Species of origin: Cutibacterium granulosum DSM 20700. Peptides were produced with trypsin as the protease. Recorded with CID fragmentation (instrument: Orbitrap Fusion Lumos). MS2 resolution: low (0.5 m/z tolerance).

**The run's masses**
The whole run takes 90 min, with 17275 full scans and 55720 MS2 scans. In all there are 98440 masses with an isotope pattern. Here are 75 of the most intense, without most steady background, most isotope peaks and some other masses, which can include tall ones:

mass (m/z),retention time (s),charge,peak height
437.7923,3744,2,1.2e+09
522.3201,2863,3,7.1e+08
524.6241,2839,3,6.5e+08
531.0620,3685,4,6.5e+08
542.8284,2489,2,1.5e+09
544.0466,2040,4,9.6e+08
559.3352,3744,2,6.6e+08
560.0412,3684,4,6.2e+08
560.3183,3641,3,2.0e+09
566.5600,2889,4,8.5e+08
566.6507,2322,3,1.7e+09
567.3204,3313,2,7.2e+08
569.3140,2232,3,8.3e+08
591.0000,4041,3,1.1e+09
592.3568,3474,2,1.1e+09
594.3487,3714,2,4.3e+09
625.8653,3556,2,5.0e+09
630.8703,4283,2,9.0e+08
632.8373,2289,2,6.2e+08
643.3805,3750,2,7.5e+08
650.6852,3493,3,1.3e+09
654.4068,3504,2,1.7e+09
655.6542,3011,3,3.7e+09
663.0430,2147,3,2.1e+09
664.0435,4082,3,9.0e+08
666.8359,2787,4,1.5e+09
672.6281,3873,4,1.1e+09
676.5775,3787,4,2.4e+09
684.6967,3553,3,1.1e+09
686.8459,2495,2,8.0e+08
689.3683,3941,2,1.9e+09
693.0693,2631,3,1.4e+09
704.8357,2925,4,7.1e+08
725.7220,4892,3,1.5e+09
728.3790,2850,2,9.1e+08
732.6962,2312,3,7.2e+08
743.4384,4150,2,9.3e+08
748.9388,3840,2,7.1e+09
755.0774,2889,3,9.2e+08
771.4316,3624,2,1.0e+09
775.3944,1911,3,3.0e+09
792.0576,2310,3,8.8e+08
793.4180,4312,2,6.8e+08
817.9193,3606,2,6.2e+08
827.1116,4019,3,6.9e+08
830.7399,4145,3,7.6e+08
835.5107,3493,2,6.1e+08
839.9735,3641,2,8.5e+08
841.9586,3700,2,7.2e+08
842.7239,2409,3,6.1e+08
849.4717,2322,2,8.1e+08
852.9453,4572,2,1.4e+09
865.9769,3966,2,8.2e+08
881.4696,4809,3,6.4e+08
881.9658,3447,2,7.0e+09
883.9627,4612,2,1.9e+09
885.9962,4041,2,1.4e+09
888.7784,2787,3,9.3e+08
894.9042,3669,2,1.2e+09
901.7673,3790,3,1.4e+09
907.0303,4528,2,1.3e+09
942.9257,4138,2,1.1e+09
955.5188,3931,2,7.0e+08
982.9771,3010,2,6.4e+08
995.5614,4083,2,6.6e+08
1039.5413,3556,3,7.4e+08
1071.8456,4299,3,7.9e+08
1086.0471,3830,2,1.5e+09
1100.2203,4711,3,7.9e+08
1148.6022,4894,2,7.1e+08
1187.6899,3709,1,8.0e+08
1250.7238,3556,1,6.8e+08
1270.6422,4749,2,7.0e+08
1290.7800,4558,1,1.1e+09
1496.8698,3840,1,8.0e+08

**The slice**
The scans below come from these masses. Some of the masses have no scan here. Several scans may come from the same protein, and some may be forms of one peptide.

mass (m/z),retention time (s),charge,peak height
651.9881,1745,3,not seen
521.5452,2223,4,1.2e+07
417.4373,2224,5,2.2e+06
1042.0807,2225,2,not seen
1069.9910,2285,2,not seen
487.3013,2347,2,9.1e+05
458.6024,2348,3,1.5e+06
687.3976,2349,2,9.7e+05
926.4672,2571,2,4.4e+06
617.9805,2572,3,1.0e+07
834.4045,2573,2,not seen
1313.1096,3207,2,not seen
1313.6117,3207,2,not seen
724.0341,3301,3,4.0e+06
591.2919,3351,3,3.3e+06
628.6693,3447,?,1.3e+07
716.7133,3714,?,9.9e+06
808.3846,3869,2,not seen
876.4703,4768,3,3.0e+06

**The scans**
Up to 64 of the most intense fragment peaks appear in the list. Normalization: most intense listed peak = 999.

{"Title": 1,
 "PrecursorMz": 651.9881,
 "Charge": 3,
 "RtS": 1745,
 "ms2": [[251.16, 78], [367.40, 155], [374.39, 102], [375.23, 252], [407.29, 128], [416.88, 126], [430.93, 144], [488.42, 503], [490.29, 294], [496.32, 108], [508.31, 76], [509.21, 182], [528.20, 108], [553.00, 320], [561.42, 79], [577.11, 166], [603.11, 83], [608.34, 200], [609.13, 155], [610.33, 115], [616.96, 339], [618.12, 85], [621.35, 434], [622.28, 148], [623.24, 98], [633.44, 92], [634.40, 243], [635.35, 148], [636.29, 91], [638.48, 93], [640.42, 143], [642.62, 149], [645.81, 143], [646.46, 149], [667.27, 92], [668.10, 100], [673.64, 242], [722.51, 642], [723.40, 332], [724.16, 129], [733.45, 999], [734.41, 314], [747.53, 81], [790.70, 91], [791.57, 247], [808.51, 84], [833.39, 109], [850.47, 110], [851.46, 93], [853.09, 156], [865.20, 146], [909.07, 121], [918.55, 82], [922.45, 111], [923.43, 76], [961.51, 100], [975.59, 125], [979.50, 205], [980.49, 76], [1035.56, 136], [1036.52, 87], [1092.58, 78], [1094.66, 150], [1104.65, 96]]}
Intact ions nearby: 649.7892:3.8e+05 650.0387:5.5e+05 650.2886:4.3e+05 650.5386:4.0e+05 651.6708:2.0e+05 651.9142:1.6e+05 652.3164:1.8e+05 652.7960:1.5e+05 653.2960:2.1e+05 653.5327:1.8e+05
Ranking:
  HLRPENLDEQTMDTVR (confidence 99%)
Peak assignments: y(6) = 722.51, b(8) 2+ = 488.42, y(5) = 621.35, b(10) 2+ = 616.96, y(6) M+1 = 723.40, b(9) 2+ = 553.00, y(4) = 490.29, y(3) = 375.23, y(8) = 979.50, y(9) = 1094.66, y(5) M+1 = 622.28, b(7) 2+ = 430.93, b(3) = 407.29, b(8) = 975.59, y(15) 2+ = 909.07, y(7) = 850.47, y(7)-NH3 = 833.39, b(6) 2+ = 374.39, b(9) = 1104.65, b(5) = 633.44, b(13) 2+ = 790.70, b(6) = 747.53, b(2) = 251.16, y(8) M+1 = 980.49

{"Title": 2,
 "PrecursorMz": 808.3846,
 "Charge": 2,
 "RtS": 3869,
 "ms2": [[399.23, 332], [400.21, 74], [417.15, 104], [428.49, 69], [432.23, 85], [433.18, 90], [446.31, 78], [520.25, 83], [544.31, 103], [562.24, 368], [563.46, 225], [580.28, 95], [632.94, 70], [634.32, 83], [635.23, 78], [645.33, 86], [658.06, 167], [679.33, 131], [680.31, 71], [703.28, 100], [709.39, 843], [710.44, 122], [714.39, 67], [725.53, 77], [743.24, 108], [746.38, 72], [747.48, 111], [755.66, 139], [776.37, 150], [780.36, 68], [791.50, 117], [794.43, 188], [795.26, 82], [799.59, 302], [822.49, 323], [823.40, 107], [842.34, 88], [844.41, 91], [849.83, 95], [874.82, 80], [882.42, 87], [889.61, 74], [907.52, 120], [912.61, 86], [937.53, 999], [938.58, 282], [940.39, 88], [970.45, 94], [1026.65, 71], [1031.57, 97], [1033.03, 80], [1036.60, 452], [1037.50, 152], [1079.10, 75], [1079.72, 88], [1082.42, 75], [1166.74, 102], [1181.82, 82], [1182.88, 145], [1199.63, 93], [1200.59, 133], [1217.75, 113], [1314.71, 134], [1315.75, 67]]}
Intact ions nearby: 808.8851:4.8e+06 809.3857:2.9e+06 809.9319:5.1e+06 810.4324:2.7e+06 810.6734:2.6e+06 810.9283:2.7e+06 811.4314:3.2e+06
Ranking:
  MGLDYVDIFYSHR (confidence 99%)
Peak assignments: y(7) = 937.53, y(5) = 709.39, y(8) = 1036.60, y(4) or b(5)-H2O = 562.24, y(3) = 399.23, y(6) = 822.49, prec-H2O 2+ = 799.59, y(7) M+1 = 938.58, b(7) = 794.43, y(10) 2+ = 658.06, y(8) M+1 = 1037.50, b(7)-H2O = 776.37, y(10) = 1314.71, b(6) = 679.33, y(5) M+1 = 710.44, b(8) = 907.52, b(10) = 1217.75, y(6) M+1 = 823.40, b(4) = 417.15, y(4)-H2O = 544.31, b(5) = 580.28, y(9) or b(10)-H2O = 1199.63, b(7) M+1 = 795.26, b(8)-H2O = 889.61, a(9) = 1026.65, b(6) M+1 = 680.31, y(11) 2+ = 714.39, y(10) M+1 = 1315.75

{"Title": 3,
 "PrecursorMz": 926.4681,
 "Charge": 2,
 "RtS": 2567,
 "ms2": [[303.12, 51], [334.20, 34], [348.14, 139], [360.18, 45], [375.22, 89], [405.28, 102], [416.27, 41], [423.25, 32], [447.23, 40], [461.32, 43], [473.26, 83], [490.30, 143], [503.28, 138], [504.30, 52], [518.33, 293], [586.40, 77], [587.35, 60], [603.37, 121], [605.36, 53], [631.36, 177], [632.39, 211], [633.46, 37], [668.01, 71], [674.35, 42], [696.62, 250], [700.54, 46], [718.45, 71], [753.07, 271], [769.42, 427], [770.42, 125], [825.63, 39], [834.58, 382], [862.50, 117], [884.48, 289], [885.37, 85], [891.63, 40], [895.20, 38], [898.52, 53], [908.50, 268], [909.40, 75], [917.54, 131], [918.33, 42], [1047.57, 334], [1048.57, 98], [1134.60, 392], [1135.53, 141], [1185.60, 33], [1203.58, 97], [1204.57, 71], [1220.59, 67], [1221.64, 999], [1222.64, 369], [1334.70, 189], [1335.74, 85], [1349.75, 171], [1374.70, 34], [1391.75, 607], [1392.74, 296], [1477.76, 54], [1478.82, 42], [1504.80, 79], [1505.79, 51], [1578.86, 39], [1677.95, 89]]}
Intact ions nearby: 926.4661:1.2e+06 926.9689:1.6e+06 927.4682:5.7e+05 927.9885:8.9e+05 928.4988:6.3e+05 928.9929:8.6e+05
Ranking:
  ALYIGISSYDHEQTVR (confidence 99%)
Peak assignments: y(10) = 1221.64, y(12) = 1391.75, y(6) = 769.42, y(9) = 1134.60, y(14) 2+ = 834.58, y(10) M+1 = 1222.64, y(8) = 1047.57, y(12) M+1 = 1392.74, b(5) = 518.33, y(7) = 884.48, y(13) 2+ = 753.07, y(12) 2+ = 696.62, y(5) = 632.39, y(11) = 1334.70, b(6) = 631.36, b(12) = 1349.75, a(5) = 490.30, y(9) M+1 = 1135.53, b(3) = 348.14, y(4) = 503.28, prec-H2O 2+ = 917.54, y(6) M+1 = 770.42, a(6) = 603.37, y(8) M+1 = 1048.57, y(10)-H2O = 1203.58, b(15) = 1677.95, y(3) = 375.22, y(7) M+1 = 885.37, y(11) M+1 = 1335.74, y(13) = 1504.80, b(7) = 718.45, y(11) 2+ = 668.01, b(11) = 1220.59, b(13) = 1477.76, y(4) M+1 = 504.30, y(13) M+1 = 1505.79, b(7)-H2O = 700.54, b(4) = 461.32, b(13) M+1 = 1478.82, y(14)-H2O 2+ = 825.63, b(14) = 1578.86, y(5) M+1 = 633.46, y(12)-NH3 = 1374.70

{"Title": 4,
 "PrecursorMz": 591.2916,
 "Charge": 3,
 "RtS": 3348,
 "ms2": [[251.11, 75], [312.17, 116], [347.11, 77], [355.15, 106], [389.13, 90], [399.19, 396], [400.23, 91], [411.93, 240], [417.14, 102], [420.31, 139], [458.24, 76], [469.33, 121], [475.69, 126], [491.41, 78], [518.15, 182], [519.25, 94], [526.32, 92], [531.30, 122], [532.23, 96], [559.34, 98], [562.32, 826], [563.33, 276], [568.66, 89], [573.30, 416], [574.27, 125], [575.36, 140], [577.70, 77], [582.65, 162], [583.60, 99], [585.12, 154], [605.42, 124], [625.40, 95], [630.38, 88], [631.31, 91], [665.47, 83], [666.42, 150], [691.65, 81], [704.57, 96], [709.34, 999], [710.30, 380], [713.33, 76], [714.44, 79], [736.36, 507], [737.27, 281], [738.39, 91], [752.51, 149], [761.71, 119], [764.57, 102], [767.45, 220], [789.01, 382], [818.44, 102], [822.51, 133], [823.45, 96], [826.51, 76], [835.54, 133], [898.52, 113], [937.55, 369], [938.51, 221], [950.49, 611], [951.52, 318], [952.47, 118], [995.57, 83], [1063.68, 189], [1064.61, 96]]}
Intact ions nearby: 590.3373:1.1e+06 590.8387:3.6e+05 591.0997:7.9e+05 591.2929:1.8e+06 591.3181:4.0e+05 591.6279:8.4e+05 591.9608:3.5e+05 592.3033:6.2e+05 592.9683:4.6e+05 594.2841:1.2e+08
Against scan 2, the neutral mass is about 156.10 Da heavier. The peaks in common include that scan's y(3), y(5), y(6), y(7) and y(11) 2+. Shifted by that mass: that scan's b(4) to 573.30 (b(5) here), b(5) to 736.36 (b(6) here), b(6) to 835.54 (b(7) here), b(7) to 950.49 (b(8) here), b(8) to 1063.68 (b(9) here).
Ranking:
  RMGLDYVDIFYSHR (confidence 99%)
Peak assignments: y(5) = 709.34, y(4) = 562.32, b(8) = 950.49, b(6) = 736.36, b(5) = 573.30, y(3) = 399.19, y(5) M+1 = 710.30, y(7) = 937.55, b(8) M+1 = 951.52, b(6) M+1 = 737.27, y(4) M+1 = 563.33, y(6) 2+ = 411.93, y(7) M+1 = 938.51, b(9) = 1063.68, y(6) = 822.51, b(7) = 835.54, b(8) 2+ = 475.69, b(5) M+1 = 574.27, y(7) 2+ = 469.33, y(2) = 312.17, b(9) M+1 = 1064.61, y(3) M+1 = 400.23, y(11) 2+ = 714.44, b(4) = 458.24

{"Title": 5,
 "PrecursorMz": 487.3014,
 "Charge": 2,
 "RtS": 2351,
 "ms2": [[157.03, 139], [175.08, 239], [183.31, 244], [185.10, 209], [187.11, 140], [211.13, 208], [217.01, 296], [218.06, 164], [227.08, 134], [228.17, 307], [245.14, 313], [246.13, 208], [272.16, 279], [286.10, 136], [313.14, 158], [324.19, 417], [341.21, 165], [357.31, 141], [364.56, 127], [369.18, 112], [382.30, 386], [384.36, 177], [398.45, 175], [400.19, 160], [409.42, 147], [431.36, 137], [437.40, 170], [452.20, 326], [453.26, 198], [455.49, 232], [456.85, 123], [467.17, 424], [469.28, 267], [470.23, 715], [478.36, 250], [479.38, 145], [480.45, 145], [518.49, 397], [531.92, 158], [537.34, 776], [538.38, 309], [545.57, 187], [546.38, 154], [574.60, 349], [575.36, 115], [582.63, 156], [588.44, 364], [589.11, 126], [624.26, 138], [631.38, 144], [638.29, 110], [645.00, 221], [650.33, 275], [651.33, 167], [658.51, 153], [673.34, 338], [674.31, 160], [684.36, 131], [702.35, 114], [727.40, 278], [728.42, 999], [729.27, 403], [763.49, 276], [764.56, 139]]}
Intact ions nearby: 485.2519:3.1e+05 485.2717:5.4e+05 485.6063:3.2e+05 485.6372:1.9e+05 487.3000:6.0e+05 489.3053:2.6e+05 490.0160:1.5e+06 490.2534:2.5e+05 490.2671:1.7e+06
Ranking:
  PLLIHQPR (confidence 99%)
Peak assignments: y(4) = 537.34, b(3) = 324.19, y(6) 2+ or y(3)-H2O = 382.30, y(4) M+1 = 538.38, y(2) = 272.16, y(6) = 763.49, y(5) = 650.33, prec-H2O 2+ = 478.36, y(1) = 175.08, b(2) = 211.13, b(4) = 437.40, y(3) = 400.19, y(6) M+1 = 764.56, b(6) = 702.35

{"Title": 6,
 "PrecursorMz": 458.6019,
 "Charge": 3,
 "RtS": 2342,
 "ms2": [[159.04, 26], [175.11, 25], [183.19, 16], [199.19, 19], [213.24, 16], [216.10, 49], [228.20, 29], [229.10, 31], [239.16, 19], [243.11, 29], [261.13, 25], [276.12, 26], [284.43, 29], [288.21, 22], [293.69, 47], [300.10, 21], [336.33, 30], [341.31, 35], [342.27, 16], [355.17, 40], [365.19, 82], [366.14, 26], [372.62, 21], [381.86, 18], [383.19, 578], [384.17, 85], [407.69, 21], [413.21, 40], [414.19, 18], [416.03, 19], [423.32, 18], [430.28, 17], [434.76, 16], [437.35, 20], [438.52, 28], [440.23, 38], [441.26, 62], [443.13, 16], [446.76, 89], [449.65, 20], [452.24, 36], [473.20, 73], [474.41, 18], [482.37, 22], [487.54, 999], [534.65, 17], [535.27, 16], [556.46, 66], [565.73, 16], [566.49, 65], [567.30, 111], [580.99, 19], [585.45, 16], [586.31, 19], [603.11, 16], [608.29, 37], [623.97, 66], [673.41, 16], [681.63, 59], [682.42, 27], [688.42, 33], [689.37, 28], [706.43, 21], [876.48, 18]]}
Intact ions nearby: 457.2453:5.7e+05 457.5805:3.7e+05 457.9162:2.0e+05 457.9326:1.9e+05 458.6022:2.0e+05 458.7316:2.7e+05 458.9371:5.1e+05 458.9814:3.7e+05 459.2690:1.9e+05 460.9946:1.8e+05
Ranking:
  ELGTPLLIHQPR (confidence 90%)
Peak assignments: y(8) 2+ = 487.54, b(4)-H2O or y(3)-NH3 = 383.19, y(10) 2+ = 566.49, b(2) = 243.11, y(1) = 175.11, b(3) = 300.10, b(7)-H2O = 706.43

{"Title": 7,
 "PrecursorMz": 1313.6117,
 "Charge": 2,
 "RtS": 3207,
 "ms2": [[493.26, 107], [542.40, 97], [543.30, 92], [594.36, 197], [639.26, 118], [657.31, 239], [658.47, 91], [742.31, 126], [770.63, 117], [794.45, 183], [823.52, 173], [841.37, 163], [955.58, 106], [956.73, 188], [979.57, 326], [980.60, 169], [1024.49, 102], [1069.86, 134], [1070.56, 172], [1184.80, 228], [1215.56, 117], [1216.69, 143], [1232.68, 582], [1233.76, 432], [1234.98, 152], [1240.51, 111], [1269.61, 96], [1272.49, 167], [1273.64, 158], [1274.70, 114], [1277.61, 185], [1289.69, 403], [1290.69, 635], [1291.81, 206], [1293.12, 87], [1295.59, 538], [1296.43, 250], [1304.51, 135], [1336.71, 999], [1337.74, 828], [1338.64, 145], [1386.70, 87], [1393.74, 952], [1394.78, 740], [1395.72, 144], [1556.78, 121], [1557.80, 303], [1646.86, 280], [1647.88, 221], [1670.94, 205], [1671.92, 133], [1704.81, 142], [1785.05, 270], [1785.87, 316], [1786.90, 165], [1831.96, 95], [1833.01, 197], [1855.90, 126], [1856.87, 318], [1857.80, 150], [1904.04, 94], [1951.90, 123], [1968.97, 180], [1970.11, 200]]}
Ranking:
  GVTHFDLANNYGPPYGQAETNFGR as its M+1 isotope (confidence 65%)
  GVTHFDLANN(deam)YGPPYGQAETNFGR (confidence 15%)
  GVTHFDLAN(deam)NYGPPYGQAETNFGR (confidence 15%)
Peak assignments, assuming the first: y(12) = 1336.71, y(13) = 1393.74, y(12) M+1 = 1337.74, y(13) M+1 = 1394.78, b(11) = 1232.68, b(11) M+1 = 1233.76, b(12) = 1289.69, y(9) = 979.57, b(15) = 1646.86, b(6) = 657.31, y(21) 2+ = 1184.80, b(15) M+1 = 1647.88, y(15) = 1670.94, y(18) M+1 = 1970.11, y(5) = 594.36, y(7) = 794.45, y(18) = 1968.97, b(8)-H2O = 823.52, y(9) M+1 = 980.60, b(8) = 841.37, prec-H2O 2+ = 1304.51, y(15) M+1 = 1671.92, y(17) = 1855.90, y(14) = 1556.78, b(11)-NH3 = 1215.56, y(4) = 493.26, b(9) = 955.58, b(5) = 542.40, b(17) = 1831.96, b(6) M+1 = 658.47, b(13) = 1386.70

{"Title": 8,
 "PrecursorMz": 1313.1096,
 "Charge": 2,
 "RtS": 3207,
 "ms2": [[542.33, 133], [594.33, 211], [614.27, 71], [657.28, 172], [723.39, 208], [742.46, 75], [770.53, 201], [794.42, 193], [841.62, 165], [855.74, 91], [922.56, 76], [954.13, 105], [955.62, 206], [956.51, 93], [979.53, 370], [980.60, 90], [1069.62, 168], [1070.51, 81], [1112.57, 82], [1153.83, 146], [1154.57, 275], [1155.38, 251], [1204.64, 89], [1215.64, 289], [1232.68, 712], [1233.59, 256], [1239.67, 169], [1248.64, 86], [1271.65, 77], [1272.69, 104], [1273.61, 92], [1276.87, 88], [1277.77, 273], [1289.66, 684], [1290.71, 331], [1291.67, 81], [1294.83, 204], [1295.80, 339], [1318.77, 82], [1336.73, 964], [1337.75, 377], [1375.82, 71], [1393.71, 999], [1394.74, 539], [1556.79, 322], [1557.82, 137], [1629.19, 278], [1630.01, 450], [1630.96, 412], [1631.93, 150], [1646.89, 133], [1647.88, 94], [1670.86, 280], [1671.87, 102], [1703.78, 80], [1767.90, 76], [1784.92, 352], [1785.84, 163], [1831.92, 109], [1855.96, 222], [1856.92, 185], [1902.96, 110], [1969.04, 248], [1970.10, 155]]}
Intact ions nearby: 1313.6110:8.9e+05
Ranking:
  GVTHFDLANNYGPPYGQAETNFGR (confidence 99%)
Peak assignments: y(13) = 1393.71, y(12) = 1336.73, b(11) = 1232.68, b(12) = 1289.66, y(13) M+1 = 1394.74, y(12) M+1 = 1337.75, y(9) = 979.53, y(16) = 1784.92, b(12) M+1 = 1290.71, y(14) = 1556.79, b(11)-NH3 = 1215.64, y(15) = 1670.86, b(11) M+1 = 1233.59, y(18) = 1969.04, y(17) = 1855.96, y(5) = 594.33, y(6) = 723.39, b(9) = 955.62, b(7) = 770.53, y(7) = 794.42, y(17) M+1 = 1856.92, b(6) = 657.28, y(11) = 1239.67, b(10) = 1069.62, b(8) = 841.62, y(16) M+1 = 1785.84, y(18) M+1 = 1970.10, y(14) M+1 = 1557.82, b(15) = 1646.89, b(5) = 542.33, b(18) = 1902.96, b(17) = 1831.92, b(12)-NH3 = 1272.69, y(15) M+1 = 1671.87, b(15) M+1 = 1647.88, b(9) M+1 = 956.51, b(12)-NH3 M+1 = 1273.61, y(9) M+1 = 980.60, a(11) = 1204.64, y(12)-H2O = 1318.77, b(10) M+1 = 1070.51, b(16) = 1703.78, b(12)-H2O = 1271.65, y(16)-NH3 = 1767.90, y(8) = 922.56, a(7) = 742.46, y(13)-H2O = 1375.82

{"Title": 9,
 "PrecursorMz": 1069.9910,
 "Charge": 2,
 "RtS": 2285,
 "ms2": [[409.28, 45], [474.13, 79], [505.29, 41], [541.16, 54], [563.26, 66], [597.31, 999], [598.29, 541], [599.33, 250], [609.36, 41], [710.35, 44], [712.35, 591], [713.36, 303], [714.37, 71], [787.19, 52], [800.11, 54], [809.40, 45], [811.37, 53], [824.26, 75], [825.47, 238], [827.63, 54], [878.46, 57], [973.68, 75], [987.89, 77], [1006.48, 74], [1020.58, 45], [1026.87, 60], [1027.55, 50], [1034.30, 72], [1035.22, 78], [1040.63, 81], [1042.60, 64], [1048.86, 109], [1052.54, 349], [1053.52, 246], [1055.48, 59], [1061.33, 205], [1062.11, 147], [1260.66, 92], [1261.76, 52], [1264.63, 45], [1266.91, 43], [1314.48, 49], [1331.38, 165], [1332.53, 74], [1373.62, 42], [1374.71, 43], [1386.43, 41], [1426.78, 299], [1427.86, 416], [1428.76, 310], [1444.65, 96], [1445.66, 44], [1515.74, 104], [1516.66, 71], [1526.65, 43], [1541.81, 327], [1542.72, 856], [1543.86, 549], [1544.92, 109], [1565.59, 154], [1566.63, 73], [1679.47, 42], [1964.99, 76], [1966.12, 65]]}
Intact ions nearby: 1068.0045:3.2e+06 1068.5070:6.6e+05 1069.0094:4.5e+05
Ranking:
  AVSSYVAAENRYDDMQYR as its M+1 isotope (confidence 55%)
  AVSSYVAAEN(deam)RYDDMQYR (confidence 15%)
  something else (confidence 30%)
Peak assignments, assuming the first: y(4) = 597.31, y(5) = 712.35, b(14) = 1541.81, y(5) M+1 = 713.36, b(13) = 1426.78, prec-NH3 2+ = 1061.33, y(9) = 1260.66, y(17) 2+ = 1034.30, b(9) = 878.46, y(6) = 827.63, y(9) M+1 = 1261.76, y(6)-H2O = 809.40

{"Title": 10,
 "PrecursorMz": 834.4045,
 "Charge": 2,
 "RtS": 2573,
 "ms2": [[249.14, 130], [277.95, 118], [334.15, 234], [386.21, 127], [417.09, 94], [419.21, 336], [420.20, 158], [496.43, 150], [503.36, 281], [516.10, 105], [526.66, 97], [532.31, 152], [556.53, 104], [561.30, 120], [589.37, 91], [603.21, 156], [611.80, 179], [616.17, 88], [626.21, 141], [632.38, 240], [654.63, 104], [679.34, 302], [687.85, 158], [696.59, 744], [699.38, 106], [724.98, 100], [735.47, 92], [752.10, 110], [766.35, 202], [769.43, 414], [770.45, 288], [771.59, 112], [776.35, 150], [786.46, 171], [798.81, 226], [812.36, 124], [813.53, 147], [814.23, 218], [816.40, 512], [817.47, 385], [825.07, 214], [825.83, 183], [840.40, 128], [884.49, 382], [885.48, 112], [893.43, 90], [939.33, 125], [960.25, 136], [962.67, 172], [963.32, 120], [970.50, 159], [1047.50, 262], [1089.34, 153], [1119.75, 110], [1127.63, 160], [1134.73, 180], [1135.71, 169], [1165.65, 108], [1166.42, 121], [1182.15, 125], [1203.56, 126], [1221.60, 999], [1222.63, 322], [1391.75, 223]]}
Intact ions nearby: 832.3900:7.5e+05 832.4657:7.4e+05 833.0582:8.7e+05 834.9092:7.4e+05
Against scan 3, the neutral mass is about 184.13 Da lighter. Shared peaks include scan 3's y(4), y(5), y(6), y(7), y(8), y(10), y(12) and y(12) 2+. Shifted by that mass: that scan's b(5) to 334.15 (b(3) here), b(12) to 1165.65 (b(10) here).
Ranking:
  YIGISSYDHEQTVR (confidence 99%)
Peak assignments: y(10) = 1221.60, y(12) 2+ = 696.59, y(6) = 769.43, y(7) = 884.49, a(4) = 419.21, y(10) M+1 = 1222.63, y(4) = 503.36, y(8) = 1047.50, y(5) = 632.38, b(3) = 334.15, y(12) = 1391.75, b(7)-H2O = 766.35, a(2) = 249.14, y(10)-H2O = 1203.56, y(7) M+1 = 885.48, b(10) = 1165.65

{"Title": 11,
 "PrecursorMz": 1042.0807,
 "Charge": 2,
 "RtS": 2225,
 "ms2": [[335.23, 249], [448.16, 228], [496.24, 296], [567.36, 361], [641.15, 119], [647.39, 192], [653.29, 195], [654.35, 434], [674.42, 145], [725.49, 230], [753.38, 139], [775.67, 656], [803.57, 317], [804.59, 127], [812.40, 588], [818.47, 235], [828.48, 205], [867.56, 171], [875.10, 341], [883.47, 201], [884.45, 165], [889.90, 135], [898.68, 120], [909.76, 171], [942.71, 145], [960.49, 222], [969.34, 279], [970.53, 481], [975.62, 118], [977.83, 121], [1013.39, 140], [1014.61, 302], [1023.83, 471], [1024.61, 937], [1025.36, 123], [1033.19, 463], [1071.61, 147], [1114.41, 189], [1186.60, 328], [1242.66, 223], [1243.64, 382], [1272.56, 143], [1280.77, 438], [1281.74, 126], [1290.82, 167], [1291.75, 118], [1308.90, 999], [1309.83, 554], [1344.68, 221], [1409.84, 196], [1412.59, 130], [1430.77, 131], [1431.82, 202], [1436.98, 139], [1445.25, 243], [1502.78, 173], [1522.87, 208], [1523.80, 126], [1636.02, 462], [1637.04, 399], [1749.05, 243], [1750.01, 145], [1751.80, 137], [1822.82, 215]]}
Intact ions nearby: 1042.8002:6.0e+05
Ranking:
  IFASDLKPHRDELIISTK (confidence 99%)
Peak assignments: y(11) = 1308.90, y(13) 2+ or b(7) = 775.67, y(11) M+1 = 1309.83, prec-H2O 2+ = 1033.19, b(14) = 1636.02, b(11) = 1280.77, b(14) M+1 = 1637.04, b(15) 2+ = 875.10, y(7) = 803.57, b(17) 2+ = 969.34, y(3) = 335.23, b(15) = 1749.05, b(13) = 1522.87, b(12) = 1409.84, b(6) = 647.39, y(15)-H2O 2+ = 867.56, y(11)-H2O = 1290.82, y(6) = 674.42, b(15) M+1 = 1750.01, y(12) = 1436.98, y(7) M+1 = 804.59, b(13) M+1 = 1523.80, b(11) M+1 = 1281.74, b(11) 2+ = 641.15

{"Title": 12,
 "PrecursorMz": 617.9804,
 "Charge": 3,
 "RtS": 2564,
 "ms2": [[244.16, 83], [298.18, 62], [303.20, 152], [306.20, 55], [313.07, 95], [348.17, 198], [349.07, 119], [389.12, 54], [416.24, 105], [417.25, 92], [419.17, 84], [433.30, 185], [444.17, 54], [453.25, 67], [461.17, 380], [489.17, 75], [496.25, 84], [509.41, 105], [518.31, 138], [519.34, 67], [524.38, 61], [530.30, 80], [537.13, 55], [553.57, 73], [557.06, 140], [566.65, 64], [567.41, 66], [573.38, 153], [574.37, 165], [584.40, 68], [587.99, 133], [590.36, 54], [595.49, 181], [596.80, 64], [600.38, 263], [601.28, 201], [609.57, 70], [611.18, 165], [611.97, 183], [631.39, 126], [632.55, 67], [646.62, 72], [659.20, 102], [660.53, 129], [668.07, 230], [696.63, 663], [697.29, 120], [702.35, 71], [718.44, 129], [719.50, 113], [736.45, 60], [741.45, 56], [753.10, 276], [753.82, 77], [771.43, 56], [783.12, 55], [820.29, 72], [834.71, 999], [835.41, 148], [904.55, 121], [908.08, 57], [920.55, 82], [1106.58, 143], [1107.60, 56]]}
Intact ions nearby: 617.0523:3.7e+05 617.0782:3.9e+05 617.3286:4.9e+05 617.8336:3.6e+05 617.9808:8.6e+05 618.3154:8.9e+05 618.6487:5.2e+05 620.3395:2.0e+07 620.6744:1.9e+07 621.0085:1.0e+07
Same neutral mass as scan 3, in a different charge state and at about the same time. Recurring here: that scan's b(4), b(5), b(6), b(7), y(11) 2+, y(12) 2+, y(13) 2+ and y(14) 2+.
Ranking:
  ALYIGISSYDHEQTVR (confidence 99%)
Peak assignments: y(14) 2+ = 834.71, y(12) 2+ = 696.63, b(4) = 461.17, y(13) 2+ = 753.10, y(11) 2+ = 668.07, b(3) = 348.17, a(4) = 433.30, y(10) 2+ or b(11) 2+ = 611.18, b(5) = 518.31, b(7) = 718.44, b(6) = 631.39, b(6) M+1 = 632.55, y(8) 2+ = 524.38

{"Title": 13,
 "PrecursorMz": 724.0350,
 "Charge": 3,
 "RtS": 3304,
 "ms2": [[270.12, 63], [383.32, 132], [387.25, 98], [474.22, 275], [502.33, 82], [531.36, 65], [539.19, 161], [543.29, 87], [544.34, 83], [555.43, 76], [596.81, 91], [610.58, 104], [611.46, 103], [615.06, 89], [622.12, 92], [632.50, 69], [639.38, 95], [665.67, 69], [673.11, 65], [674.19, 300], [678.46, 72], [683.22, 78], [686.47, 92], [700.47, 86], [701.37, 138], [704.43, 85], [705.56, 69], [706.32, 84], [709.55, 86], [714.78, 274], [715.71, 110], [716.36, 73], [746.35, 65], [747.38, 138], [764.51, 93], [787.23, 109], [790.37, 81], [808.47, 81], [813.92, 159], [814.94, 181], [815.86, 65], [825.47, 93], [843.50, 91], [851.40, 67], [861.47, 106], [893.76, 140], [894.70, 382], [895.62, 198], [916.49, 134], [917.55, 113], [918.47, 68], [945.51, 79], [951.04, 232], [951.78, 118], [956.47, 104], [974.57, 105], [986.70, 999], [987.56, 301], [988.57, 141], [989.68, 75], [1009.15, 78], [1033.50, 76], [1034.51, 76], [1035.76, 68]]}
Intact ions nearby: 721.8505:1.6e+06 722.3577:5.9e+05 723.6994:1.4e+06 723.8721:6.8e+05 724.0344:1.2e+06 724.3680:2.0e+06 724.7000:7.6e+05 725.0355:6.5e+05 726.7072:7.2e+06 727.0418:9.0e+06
Ranking: no confident match

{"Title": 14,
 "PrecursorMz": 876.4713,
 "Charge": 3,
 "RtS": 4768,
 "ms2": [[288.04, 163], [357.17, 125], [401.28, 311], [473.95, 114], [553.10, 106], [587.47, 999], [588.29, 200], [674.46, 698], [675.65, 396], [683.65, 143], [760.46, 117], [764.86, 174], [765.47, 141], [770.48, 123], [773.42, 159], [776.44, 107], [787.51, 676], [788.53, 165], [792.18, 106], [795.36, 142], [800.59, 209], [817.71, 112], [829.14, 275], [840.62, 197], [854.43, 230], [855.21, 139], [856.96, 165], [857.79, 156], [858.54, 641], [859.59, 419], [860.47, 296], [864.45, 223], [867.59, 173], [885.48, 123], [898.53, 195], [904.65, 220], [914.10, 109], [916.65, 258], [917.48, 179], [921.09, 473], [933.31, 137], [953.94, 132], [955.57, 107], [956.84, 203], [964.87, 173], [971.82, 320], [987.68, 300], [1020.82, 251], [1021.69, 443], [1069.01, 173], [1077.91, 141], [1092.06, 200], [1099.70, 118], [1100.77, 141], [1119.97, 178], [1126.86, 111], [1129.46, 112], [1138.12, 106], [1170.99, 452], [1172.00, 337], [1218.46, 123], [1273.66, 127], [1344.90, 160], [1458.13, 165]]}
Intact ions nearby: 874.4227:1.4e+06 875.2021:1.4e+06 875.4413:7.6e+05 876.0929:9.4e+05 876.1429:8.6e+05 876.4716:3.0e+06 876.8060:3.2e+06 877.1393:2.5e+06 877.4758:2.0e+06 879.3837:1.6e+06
Ranking:
  ALNEIAMDRDQSLAQLALSWILR (confidence 99%)
Peak assignments: y(4) = 587.47, y(5) = 674.46, y(6) = 787.51, y(7) or b(8) = 858.54, b(17) 2+ = 921.09, b(21) 2+ or y(10) = 1170.99, y(5) M+1 = 675.65, y(8) = 971.82, y(3) = 401.28, b(15) 2+ = 829.14, y(4) M+1 = 588.29, y(7)-H2O or b(8)-H2O = 840.62, b(14) 2+ = 764.86, y(6) M+1 = 788.53, y(2) = 288.04, b(12) = 1344.90, y(19) 2+ = 1100.77, b(22)-H2O 2+ = 1218.46, b(16) 2+ or y(15) 2+ = 885.48, y(6)-NH3 = 770.48, y(9) = 1099.70, b(10) = 1129.46

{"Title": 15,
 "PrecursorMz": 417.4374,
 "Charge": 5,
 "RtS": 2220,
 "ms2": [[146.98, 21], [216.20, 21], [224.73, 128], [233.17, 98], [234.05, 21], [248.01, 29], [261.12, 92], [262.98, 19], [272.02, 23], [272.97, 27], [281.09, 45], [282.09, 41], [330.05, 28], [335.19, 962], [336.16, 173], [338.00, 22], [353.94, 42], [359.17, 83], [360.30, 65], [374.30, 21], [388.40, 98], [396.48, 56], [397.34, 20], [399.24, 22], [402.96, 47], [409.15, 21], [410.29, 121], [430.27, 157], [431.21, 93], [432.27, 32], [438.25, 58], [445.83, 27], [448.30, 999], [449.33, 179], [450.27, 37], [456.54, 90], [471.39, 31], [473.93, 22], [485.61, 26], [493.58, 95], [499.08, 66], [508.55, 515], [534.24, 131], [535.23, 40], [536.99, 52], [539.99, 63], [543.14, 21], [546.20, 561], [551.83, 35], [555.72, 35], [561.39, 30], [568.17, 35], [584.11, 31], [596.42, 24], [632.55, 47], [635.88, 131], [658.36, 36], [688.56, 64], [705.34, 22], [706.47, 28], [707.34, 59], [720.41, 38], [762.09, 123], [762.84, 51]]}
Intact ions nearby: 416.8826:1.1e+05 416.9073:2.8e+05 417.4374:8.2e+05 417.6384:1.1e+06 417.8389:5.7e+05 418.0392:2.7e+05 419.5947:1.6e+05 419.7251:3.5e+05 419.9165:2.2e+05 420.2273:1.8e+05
Ranking:
  IFASDLKPHRDELIISTK (confidence 99%)
Peak assignments: y(4) = 448.30, y(3) = 335.19, b(14) 3+ = 546.20, b(13) 3+ = 508.55, y(4) M+1 = 449.33, y(4)-H2O = 430.27, b(5) = 534.24, y(4) 2+ = 224.73, b(13) 2+ = 762.09, b(7) 2+ = 388.40, a(2) = 233.17, b(2) = 261.12, y(9) 3+ = 359.17, b(5) M+1 = 535.23, y(5) = 561.39, y(2) = 248.01, y(1) = 146.98

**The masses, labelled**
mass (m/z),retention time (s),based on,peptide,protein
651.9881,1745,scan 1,HLRPENLDEQTMDTVR,Aldo/keto reductase (A0A9X5R2M4)
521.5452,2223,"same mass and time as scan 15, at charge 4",IFASDLKPHRDELIISTK,Aldo/keto reductase (A0A9X5R2M4)
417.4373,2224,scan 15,IFASDLKPHRDELIISTK,Aldo/keto reductase (A0A9X5R2M4)
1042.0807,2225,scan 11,IFASDLKPHRDELIISTK,Aldo/keto reductase (A0A9X5R2M4)
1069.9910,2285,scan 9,AVSSYVAAENRYDDMQYR as its M+1 isotope (uncertain),"Aldo/keto reductase (A0A9X5R2M4), if the peptide is right"
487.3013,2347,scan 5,PLLIHQPR,Aldo/keto reductase (A0A9X5R2M4)
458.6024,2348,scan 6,ELGTPLLIHQPR,Aldo/keto reductase (A0A9X5R2M4)
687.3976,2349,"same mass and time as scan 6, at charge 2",ELGTPLLIHQPR,Aldo/keto reductase (A0A9X5R2M4)
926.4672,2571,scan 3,ALYIGISSYDHEQTVR,Aldo/keto reductase (A0A9X5R2M4)
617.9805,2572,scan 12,ALYIGISSYDHEQTVR,Aldo/keto reductase (A0A9X5R2M4)
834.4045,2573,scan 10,YIGISSYDHEQTVR,Aldo/keto reductase (A0A9X5R2M4)
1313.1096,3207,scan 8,GVTHFDLANNYGPPYGQAETNFGR,Aldo/keto reductase (A0A9X5R2M4)
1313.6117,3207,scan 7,GVTHFDLANNYGPPYGQAETNFGR as its M+1 isotope (uncertain),Aldo/keto reductase (A0A9X5R2M4)
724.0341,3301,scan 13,no label,-
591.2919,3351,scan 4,RMGLDYVDIFYSHR,Aldo/keto reductase (A0A9X5R2M4)
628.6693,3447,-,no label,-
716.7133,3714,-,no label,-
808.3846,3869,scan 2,MGLDYVDIFYSHR,Aldo/keto reductase (A0A9X5R2M4)
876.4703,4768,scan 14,ALNEIAMDRDQSLAQLALSWILR,Aldo/keto reductase (A0A9X5R2M4)

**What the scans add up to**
- Scans 1, 2, 3, 4, 5, 6, 7, 8, 10, 11, 12, 14 and 15: 10 peptides of Aldo/keto reductase (L860_07755, A0A9X5R2M4). These scans cover residues 59-100, 130-143, 166-181, 188-199 and 253-291 of its 337 residues. Scan 9 may belong here too.